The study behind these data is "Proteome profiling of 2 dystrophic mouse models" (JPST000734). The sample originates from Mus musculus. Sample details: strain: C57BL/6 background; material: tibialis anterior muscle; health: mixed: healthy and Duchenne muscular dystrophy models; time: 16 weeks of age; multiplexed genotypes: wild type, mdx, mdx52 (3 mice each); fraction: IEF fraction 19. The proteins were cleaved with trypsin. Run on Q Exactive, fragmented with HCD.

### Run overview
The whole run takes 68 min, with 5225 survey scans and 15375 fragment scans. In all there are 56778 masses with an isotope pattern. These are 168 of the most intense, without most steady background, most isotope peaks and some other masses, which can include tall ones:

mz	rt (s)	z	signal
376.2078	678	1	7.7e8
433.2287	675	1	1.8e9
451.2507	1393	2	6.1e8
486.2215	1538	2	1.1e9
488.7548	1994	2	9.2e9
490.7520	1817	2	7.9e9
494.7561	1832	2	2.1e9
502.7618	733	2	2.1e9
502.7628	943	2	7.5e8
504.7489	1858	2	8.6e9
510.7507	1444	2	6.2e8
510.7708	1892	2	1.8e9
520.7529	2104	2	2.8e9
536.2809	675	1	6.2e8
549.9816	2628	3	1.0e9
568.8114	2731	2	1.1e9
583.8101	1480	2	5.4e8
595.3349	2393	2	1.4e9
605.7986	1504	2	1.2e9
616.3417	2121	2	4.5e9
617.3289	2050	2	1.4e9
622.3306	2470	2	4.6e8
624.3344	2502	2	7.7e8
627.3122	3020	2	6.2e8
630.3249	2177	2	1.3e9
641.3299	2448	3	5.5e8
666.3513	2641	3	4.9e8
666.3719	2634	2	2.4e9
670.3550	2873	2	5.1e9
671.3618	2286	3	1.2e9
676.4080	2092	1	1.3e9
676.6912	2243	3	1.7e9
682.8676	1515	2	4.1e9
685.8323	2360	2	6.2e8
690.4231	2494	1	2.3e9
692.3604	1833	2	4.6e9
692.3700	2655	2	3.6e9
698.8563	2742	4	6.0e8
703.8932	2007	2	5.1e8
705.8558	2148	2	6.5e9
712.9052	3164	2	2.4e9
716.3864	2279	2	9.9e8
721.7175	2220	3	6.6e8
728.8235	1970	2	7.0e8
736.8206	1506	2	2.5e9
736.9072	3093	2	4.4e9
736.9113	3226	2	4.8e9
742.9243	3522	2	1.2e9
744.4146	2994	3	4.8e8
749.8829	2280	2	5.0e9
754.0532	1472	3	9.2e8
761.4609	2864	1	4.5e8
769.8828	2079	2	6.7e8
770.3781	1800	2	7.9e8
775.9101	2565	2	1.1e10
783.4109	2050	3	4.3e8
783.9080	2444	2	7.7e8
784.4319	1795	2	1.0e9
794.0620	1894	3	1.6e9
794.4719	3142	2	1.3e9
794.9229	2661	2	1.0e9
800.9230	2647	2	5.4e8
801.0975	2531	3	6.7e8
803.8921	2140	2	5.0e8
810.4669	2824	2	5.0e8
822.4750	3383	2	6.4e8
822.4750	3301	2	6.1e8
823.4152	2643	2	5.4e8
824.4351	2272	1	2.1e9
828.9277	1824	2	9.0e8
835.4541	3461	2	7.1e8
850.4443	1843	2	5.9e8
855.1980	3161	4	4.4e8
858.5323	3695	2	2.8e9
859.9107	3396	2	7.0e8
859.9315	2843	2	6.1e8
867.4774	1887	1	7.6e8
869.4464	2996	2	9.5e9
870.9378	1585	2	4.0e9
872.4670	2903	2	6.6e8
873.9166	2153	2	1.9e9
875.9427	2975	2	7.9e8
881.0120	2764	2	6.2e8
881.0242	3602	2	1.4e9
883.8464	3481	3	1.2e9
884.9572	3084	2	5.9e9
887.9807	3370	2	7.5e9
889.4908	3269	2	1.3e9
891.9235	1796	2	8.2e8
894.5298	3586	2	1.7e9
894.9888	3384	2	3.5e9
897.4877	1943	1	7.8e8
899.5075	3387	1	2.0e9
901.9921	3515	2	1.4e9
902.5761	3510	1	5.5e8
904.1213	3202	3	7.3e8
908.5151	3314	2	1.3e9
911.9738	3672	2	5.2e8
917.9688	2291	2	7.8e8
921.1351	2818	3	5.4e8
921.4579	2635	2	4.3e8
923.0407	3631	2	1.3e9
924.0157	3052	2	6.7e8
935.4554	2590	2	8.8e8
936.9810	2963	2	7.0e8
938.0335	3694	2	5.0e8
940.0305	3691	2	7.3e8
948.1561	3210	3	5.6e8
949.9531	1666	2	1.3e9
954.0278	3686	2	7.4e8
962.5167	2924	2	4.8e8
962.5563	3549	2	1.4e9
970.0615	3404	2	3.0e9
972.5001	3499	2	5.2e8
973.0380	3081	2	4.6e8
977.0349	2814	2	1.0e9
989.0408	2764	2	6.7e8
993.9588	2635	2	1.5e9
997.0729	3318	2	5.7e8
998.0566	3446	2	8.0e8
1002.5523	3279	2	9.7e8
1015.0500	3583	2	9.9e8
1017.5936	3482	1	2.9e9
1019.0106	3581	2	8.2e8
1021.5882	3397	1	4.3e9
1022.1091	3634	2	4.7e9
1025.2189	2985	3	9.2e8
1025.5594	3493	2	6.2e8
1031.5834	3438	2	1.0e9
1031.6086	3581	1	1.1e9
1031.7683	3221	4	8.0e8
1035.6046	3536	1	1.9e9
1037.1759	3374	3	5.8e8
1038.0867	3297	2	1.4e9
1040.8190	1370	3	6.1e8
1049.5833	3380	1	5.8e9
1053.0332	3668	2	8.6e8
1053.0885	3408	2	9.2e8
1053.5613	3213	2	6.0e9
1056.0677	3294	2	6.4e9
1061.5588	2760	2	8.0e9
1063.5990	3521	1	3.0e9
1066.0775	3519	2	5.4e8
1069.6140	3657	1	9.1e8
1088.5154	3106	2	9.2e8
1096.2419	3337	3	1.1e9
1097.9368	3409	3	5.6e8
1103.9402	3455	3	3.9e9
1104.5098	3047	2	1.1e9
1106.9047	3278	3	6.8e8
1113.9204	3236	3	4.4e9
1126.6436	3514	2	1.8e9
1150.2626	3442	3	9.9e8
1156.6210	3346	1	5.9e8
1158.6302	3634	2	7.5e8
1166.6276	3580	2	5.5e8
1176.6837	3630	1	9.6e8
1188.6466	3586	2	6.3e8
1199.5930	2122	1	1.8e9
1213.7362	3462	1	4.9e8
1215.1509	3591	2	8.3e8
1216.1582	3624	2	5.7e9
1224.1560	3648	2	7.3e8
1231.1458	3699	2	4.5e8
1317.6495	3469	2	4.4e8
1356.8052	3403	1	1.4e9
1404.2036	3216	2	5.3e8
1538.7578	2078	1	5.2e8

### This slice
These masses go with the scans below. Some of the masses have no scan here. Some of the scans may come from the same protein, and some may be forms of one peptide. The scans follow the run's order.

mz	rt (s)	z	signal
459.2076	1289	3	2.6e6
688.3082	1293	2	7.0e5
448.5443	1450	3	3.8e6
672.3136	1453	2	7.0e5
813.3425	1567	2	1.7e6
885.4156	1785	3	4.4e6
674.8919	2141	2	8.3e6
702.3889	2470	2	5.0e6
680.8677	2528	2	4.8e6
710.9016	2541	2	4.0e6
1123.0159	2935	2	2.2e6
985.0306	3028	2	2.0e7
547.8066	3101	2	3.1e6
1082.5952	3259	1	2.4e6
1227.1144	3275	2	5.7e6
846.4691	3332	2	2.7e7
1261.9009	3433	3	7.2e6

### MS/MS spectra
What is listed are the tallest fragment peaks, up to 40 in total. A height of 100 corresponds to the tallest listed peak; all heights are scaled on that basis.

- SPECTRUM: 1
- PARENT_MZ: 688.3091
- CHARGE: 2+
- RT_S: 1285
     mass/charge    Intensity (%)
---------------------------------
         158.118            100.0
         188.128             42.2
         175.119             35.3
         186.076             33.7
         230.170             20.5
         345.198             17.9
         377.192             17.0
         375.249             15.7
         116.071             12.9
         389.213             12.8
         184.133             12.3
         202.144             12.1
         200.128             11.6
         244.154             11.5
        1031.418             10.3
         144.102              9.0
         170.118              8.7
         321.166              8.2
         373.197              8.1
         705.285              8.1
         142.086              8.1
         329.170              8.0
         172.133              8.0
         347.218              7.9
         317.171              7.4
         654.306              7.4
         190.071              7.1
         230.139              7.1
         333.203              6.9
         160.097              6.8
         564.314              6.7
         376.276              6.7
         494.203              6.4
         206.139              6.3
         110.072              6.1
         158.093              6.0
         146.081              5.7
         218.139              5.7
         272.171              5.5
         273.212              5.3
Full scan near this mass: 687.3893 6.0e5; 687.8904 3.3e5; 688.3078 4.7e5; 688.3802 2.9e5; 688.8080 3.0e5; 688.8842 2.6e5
Explained peaks:
y1	175.119
y3	389.213
y8	1031.418
b1	345.198
b4	654.306
b6^2+	494.203
y1-NH3	158.093
y5-NH3	705.285
immonium H	110.072
tag ion	230.170
Rank 1: [TMT6plex]-DHGDW[Dioxidation]DVDR (confidence 90%)

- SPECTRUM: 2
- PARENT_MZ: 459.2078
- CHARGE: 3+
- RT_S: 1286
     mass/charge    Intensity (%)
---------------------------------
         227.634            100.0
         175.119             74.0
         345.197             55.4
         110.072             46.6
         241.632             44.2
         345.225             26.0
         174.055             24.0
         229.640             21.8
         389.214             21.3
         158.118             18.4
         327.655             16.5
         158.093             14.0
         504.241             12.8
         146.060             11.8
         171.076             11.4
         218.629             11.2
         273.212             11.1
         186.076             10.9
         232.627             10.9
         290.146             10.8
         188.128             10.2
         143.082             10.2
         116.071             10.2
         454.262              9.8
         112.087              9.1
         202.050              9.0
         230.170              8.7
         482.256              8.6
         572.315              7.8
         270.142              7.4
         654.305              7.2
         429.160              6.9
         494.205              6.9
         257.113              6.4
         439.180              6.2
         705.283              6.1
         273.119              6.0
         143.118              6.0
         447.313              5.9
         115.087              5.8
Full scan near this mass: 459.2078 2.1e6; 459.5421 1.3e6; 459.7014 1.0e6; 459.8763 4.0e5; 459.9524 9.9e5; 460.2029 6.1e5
The same neutral mass as scan 1, in a different charge state and at about the same time. Shared peaks include that scan's b1, b4, b6^2+, y1 and y3.
Explained peaks:
y1	175.119
y2	290.146
y3	389.214
y4	504.241
b1	345.197
b2	482.256
b2^2+	241.632
b3^2+	270.142
b4	654.305
b4^2+	327.655
b6^2+	494.205
y1-NH3	158.093
y2-NH3	273.119
y5-NH3	705.283
b2-H2O^2+	232.627
a2	454.262
immonium H	110.072
immonium R-NH3	112.087
tag ion	230.170
Rank 1: [TMT6plex]-DHGDW[Dioxidation]DVDR (confidence 90%)

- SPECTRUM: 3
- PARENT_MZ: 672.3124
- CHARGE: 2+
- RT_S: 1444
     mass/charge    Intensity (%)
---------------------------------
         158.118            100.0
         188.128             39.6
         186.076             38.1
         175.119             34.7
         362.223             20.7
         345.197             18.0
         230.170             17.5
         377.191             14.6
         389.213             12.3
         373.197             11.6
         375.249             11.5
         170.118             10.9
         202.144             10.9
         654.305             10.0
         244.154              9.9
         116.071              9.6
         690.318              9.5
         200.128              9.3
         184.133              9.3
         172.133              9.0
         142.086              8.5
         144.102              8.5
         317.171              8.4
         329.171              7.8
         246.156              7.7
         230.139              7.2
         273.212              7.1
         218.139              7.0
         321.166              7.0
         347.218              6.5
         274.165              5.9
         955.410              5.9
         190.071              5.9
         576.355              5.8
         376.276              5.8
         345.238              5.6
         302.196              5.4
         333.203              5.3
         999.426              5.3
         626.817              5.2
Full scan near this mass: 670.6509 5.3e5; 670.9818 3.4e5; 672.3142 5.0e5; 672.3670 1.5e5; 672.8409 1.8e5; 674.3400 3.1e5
Compared with scan 2, the neutral mass is about 31.99 Da lighter. Recurring here: that scan's b1, b4, y1 and y3.
Explained peaks:
y1	175.119
y3	389.213
y5	690.318
y8	999.426
b1	345.197
b4	654.305
b6	955.410
tag ion	230.170
Rank 1: [TMT6plex]-DHGDWDVDR (confidence 95%)

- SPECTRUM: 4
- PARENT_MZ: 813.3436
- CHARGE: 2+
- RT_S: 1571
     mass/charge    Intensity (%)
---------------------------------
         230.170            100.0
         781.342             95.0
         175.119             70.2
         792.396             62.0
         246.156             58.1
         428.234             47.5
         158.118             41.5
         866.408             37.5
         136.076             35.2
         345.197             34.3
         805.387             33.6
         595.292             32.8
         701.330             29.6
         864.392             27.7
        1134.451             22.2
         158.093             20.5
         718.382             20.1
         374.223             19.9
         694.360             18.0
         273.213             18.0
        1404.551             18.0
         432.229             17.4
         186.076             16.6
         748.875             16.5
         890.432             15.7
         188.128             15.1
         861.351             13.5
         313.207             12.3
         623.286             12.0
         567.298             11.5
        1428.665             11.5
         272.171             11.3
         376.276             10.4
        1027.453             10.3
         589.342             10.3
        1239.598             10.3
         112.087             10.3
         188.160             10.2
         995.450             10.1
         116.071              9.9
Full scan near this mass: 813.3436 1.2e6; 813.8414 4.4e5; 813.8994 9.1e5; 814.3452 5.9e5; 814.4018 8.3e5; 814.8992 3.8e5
Explained peaks:
y1	175.119
y2	246.156
y6	861.351
y9	1134.451
y1-NH3	158.093
b2-CH4SO	428.234
b5-CH4SO	701.330
b6-CH4SO	864.392
b7-CH4SO	1027.453
p-CH4SO^2+	781.342
immonium R-NH3	112.087
immonium Y	136.076
tag ion	230.170
Rank 1: [TMT6plex]-M[Oxidation]DSGEYYC[Carbamidomethyl]EAR (confidence 90%)

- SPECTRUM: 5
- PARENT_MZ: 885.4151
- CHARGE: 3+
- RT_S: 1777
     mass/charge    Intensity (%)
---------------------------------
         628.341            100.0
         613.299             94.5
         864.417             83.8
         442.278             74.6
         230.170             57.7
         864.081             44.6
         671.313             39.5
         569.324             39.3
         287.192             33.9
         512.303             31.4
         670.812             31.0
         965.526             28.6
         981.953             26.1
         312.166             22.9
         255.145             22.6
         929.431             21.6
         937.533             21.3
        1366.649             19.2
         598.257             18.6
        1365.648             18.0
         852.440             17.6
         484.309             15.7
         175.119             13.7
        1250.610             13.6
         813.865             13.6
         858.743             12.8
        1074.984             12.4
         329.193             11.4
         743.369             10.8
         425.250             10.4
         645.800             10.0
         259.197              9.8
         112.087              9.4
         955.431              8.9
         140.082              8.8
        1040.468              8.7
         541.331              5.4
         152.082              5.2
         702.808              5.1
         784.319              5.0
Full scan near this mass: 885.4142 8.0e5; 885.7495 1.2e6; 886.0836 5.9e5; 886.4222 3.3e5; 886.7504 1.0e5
Explained peaks:
y1	175.119
y3	329.193
y4	442.278
y6	628.341
y7	743.369
y9	929.431
y13^2+	702.808
b1	287.192
b3	512.303
b4	569.324
b7	852.440
b8	965.526
b11	1250.610
b12	1365.648
y2-NH3	255.145
y3-NH3	312.166
y4-NH3	425.250
y13-CH4SO^2+	670.812
a1	259.197
a3	484.309
a4	541.331
a8	937.533
p-CH4SO^3+	864.081
immonium R-NH3	112.087
tag ion	230.170
y13-CH4SO^2+ 13C	671.313
p-CH4SO^3+ 13C	864.417
b12 13C	1366.649
Rank 1: [TMT6plex]-GPQGP[Oxidation]P[Oxidation]GLP[Oxidation]GDDGM[Oxidation]RGEDGEIGPR (confidence 75%)

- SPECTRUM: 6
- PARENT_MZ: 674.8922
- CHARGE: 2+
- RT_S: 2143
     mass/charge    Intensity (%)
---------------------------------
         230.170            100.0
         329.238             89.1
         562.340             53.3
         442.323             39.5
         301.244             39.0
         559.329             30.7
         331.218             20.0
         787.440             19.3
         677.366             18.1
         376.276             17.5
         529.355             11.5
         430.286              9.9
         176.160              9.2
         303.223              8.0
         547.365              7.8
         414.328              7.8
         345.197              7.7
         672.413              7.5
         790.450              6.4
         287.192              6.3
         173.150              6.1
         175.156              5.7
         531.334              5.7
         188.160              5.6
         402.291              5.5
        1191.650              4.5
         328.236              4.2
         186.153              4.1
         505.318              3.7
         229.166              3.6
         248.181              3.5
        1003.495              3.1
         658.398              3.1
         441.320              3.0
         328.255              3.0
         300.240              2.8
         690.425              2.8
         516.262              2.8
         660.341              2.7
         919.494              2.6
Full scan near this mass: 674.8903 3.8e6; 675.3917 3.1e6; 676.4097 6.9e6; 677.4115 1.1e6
Explained peaks:
y1	376.276
y2	505.318
y3	562.340
y4	677.366
y5	790.450
b1	331.218
b2	559.329
b3	672.413
b4	787.440
y4-NH3	660.341
a1	303.223
a2	531.334
tag ion	230.170
Rank 1: [TMT6plex]-TK[Succinyl]LDGEK[TMT6plex] (confidence 90%)

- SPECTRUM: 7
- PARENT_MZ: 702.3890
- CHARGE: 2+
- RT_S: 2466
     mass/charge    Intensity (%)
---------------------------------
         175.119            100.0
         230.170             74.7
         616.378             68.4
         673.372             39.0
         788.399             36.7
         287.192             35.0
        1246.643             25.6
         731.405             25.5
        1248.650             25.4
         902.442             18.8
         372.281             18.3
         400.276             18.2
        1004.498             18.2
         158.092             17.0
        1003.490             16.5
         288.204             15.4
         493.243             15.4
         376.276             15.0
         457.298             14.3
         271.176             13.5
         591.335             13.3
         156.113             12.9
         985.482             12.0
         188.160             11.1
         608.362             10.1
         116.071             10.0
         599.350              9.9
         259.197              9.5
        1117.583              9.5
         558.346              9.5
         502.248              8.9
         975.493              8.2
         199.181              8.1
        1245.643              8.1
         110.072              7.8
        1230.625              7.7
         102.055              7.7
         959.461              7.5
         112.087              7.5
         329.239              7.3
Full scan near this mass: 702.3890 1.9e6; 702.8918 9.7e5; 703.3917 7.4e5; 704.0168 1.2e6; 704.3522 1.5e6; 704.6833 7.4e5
Explained peaks:
y1	175.119
y2	288.204
y5	616.378
y6	731.405
y9	1004.498
y10	1117.583
b1	287.192
b2	400.276
b3	457.298
b4	558.346
b5	673.372
b6	788.399
b7	902.442
b8	1003.490
y1-NH3	158.092
y2-NH3	271.176
y5-NH3	599.350
b8-H2O	985.482
a1	259.197
a2	372.281
a8	975.493
immonium R-NH3	112.087
tag ion	230.170
Rank 1: [TMT6plex]-GLGTDDNTLIR (confidence 99%)

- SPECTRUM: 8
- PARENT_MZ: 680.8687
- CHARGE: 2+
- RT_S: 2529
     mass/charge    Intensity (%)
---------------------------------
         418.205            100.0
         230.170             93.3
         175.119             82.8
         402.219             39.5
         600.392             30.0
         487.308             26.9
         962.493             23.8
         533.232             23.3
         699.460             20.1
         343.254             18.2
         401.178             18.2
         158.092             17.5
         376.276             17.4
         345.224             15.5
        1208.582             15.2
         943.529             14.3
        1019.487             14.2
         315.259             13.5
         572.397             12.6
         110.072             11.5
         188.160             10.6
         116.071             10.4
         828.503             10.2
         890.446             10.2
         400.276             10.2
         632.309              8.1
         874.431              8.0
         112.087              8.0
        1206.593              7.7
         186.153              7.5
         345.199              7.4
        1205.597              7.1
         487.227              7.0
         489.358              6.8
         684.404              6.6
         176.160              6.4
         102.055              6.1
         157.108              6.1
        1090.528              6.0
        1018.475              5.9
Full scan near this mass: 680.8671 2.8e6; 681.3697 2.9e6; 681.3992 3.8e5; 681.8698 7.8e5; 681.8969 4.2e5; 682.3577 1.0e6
Explained peaks:
y1	175.119
y3	418.205
y4	533.232
y7	874.431
y9	1018.475
b1	343.254
b2	400.276
b3	487.308
b4	600.392
b5	699.460
b6	828.503
b7	943.529
y1-H2O	157.108
y1-NH3	158.092
y3-NH3	401.178
a1	315.259
a4	572.397
immonium E	102.055
immonium R-NH3	112.087
tag ion	230.170
Rank 1: [TMT6plex]-LGSLVEN[Deamidated]NER (confidence 99%)

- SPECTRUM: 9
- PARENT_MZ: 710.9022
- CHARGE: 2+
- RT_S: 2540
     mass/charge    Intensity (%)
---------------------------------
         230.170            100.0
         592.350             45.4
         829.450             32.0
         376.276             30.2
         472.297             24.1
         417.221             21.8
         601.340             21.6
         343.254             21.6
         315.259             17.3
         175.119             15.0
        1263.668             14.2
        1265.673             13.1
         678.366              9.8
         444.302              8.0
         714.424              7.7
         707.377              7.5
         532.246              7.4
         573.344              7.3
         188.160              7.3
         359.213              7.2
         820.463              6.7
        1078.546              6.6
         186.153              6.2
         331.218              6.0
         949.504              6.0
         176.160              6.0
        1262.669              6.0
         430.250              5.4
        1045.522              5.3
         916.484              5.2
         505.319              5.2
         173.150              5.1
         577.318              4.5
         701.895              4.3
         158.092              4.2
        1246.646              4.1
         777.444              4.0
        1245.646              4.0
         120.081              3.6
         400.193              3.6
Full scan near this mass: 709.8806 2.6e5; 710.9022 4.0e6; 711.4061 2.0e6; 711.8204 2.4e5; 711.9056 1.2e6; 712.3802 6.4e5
Explained peaks:
y1	376.276
y2	505.319
y3	592.350
y4	707.377
y5	820.463
y6	949.504
y7	1078.546
b1	343.254
b2	472.297
b3	601.340
b4	714.424
b5	829.450
b6	916.484
b7	1045.522
a1	315.259
a2	444.302
a3	573.344
p-H2O^2+	701.895
tag ion	230.170
Rank 1: [TMT6plex]-LEELN[Deamidated]SEK[TMT6plex] (confidence 99%)

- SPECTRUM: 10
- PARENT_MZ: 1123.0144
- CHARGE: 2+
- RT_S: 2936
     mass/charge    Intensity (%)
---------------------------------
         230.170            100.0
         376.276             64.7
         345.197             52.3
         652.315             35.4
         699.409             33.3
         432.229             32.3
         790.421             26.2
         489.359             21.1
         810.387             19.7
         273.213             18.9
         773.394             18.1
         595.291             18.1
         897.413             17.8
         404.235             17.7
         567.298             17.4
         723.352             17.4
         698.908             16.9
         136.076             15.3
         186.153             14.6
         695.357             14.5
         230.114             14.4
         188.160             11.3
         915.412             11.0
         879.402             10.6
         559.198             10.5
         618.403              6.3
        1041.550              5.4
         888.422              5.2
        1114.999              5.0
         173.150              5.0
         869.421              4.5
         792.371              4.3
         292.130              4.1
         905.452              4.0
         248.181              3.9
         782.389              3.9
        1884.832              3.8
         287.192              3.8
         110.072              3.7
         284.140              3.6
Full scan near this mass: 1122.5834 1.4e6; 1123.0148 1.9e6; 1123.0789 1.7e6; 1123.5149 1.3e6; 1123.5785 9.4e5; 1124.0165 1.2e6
Explained peaks:
y2	230.114
y6	790.421
y7	905.452
b1	345.197
b2	432.229
b3	595.291
b4	652.315
b5	723.352
b6	810.387
b7	897.413
y6-NH3	773.394
y7-NH3	888.422
b6-H2O	792.371
b7-H2O	879.402
a2	404.235
a3	567.298
a5	695.357
a6	782.389
a7	869.421
internal PW	284.140
internal YQ	292.130
internal PWC[Carbamidomethyl]D	559.198
immonium Y	136.076
tag ion	230.170
Rank 1: [TMT6plex]-DSYGASSPWC[Carbamidomethyl]DYQLRPN (confidence 99%)

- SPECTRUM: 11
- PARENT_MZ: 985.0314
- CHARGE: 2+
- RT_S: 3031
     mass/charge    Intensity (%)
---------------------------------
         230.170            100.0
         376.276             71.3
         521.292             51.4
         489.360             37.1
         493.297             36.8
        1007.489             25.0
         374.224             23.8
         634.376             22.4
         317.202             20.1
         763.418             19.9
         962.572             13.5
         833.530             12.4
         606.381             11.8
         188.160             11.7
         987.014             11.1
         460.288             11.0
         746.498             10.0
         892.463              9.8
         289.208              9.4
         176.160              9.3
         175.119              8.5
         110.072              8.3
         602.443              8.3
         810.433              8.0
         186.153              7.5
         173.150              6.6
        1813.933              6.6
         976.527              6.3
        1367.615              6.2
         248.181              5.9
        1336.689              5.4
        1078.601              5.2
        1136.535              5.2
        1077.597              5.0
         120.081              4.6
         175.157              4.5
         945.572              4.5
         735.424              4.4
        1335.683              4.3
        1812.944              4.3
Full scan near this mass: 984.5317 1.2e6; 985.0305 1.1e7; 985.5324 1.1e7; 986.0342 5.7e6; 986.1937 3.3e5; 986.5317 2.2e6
Explained peaks:
y1	376.276
y2	489.360
y3	602.443
y5	746.498
y6	833.530
y7	962.572
y8	1077.597
y10	1335.683
b1	317.202
b2	374.224
b3	521.292
b4	634.376
b5	763.418
b6	892.463
b7	1007.489
b8	1136.535
b11	1367.615
a1	289.208
a3	493.297
a4	606.381
a5	735.424
immonium F	120.081
tag ion	230.170
y8 13C	1078.601
y10 13C	1336.689
Rank 1: [TMT6plex]-SGFIEEDESGSILK[TMT6plex] (confidence 75%)

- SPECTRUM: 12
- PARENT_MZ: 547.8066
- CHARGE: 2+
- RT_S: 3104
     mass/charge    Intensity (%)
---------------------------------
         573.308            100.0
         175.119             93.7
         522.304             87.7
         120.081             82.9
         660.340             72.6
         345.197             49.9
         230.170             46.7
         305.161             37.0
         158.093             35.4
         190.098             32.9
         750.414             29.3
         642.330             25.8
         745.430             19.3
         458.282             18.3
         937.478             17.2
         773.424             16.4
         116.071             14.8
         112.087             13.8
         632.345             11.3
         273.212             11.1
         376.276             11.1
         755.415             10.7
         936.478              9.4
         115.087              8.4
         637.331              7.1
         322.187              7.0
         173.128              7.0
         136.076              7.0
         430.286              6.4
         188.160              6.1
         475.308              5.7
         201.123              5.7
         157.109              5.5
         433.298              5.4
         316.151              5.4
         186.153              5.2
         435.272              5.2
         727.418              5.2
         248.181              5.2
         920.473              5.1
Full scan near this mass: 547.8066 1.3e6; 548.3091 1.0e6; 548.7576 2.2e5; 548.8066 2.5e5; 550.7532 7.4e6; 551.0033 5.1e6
Explained peaks:
y1	175.119
y2	322.187
y3	435.272
y4	522.304
y5	637.331
y6	750.414
b1	345.197
b2	458.282
b3	573.308
b4	660.340
b5	773.424
y1-H2O	157.109
y1-NH3	158.093
y2-NH3	305.161
b4-H2O	642.330
b5-H2O	755.415
a2	430.286
a4	632.345
a5	745.430
internal SI-CO	173.128
internal SI	201.123
internal LDS	316.151
immonium R-NH3	112.087
immonium F	120.081
tag ion	230.170
Rank 1: [TMT6plex]-DLDSIFR (confidence 99%)

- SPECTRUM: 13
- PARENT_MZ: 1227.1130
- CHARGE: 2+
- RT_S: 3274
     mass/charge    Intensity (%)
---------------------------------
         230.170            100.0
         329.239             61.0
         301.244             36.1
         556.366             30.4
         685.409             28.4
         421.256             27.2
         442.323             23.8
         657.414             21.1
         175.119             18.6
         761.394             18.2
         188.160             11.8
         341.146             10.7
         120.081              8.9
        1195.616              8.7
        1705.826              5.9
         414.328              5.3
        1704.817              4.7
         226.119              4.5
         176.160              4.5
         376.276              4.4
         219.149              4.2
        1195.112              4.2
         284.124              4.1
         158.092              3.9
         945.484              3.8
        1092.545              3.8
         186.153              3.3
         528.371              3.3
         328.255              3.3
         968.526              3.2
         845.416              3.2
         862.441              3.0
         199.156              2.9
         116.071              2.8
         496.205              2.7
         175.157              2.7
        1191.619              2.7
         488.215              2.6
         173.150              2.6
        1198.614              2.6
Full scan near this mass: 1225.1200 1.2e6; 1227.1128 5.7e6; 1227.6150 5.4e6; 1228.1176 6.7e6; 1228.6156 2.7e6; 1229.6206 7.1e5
Explained peaks:
y1	175.119
y3	421.256
y6	761.394
y7	862.441
b1	329.239
b2	442.323
b3	556.366
b4	685.409
b7	968.526
b9	1198.614
y1-NH3	158.092
y7-NH3	845.416
y8-CH4SO	945.484
y9-CH4SO	1092.545
y10-CH4SO	1191.619
y15-CH4SO	1704.817
a1	301.244
a2	414.328
a3	528.371
a4	657.414
p-CH4SO^2+	1195.112
internal PQ	226.119
internal EPG	284.124
internal NEP	341.146
internal PQDF	488.215
immonium F	120.081
tag ion	230.170
p-CH4SO^2+ 13C	1195.616
y15-CH4SO 13C	1705.826
Rank 1: [TMT6plex]-VINEPGETEVFM[Oxidation]TPQDFVR (confidence 99%)

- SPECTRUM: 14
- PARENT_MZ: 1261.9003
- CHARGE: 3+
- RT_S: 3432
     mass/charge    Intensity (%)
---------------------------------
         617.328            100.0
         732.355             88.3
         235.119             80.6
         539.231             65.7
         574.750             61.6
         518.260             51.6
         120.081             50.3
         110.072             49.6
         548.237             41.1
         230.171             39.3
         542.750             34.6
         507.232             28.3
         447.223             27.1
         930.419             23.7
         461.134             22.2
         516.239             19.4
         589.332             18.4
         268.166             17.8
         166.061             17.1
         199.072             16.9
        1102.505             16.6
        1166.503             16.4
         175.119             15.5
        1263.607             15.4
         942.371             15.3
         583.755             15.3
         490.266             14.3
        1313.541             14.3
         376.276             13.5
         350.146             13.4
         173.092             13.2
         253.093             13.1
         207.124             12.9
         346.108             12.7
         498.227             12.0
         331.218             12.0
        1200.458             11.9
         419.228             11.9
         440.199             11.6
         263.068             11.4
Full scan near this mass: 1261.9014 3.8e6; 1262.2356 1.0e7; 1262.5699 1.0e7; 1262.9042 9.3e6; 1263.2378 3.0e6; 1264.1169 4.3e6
Explained peaks:
y1	175.119
y6	942.371
y8	1200.458
y9	1313.541
b2	447.223
b3	518.260
b4	617.328
b5	732.355
b9	1166.503
b7-CH4SO	930.419
b9-CH4SO	1102.505
a2	419.228
a3	490.266
a4	589.332
internal TA	173.092
internal PH-CO	207.124
internal PH	235.119
internal HD	253.093
internal DM[Oxidation]	263.068
internal PHD	350.146
immonium H	110.072
immonium F	120.081
tag ion	230.171
Rank 1: [TMT6plex]-GC[Carbamidomethyl]AVDM[Oxidation]DTALATFIPHDNGPAAIEEC[Carbamidomethyl]C[Carbamidomethyl]NWFR (confidence 90%)

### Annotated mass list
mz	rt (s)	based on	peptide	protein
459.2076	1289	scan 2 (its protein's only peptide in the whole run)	[TMT6plex]-DHGDW[Dioxidation]DVDR	Creg1 (rests on one peptide)
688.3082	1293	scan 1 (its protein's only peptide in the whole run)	[TMT6plex]-DHGDW[Dioxidation]DVDR	Creg1 (rests on one peptide)
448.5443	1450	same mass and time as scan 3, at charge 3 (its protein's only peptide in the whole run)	[TMT6plex]-DHGDWDVDR	Creg1 (rests on one peptide)
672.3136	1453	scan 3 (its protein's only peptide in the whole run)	[TMT6plex]-DHGDWDVDR	Creg1 (rests on one peptide)
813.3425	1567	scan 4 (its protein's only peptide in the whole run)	[TMT6plex]-M[Oxidation]DSGEYYC[Carbamidomethyl]EAR	Jam2 (rests on one peptide)
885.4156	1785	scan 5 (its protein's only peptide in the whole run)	[TMT6plex]-GPQGP[Oxidation]P[Oxidation]GLP[Oxidation]GDDGM[Oxidation]RGEDGEIGPR (uncertain)	Col11a1, if the peptide is right (rests on one peptide)
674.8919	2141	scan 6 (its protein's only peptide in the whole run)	[TMT6plex]-TK[Succinyl]LDGEK[TMT6plex]	Mat2b (rests on one peptide)
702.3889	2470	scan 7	[TMT6plex]-GLGTDDNTLIR	Anxa4
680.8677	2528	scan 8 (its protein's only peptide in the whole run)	[TMT6plex]-LGSLVEN[Deamidated]NER	Eif3c (rests on one peptide)
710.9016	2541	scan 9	[TMT6plex]-LEELN[Deamidated]SEK[TMT6plex]	Agl
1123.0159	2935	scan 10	[TMT6plex]-DSYGASSPWC[Carbamidomethyl]DYQLRPN	Agl
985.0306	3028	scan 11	[TMT6plex]-SGFIEEDESGSILK[TMT6plex] (uncertain)	-
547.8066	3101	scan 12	[TMT6plex]-DLDSIFR	Kxd1
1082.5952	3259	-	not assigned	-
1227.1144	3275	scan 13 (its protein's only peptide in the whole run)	[TMT6plex]-VINEPGETEVFM[Oxidation]TPQDFVR	Micu1 (rests on one peptide)
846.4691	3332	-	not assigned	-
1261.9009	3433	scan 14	[TMT6plex]-GC[Carbamidomethyl]AVDM[Oxidation]DTALATFIPHDNGPAAIEEC[Carbamidomethyl]C[Carbamidomethyl]NWFR	Agl

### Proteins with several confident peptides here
- Scans 9, 10 and 14: 3 peptides of Glycogen debranching enzyme (Agl, F8VPN4). These scans cover residues 345-375, 378-385 and 1364-1380 of its 1532 residues.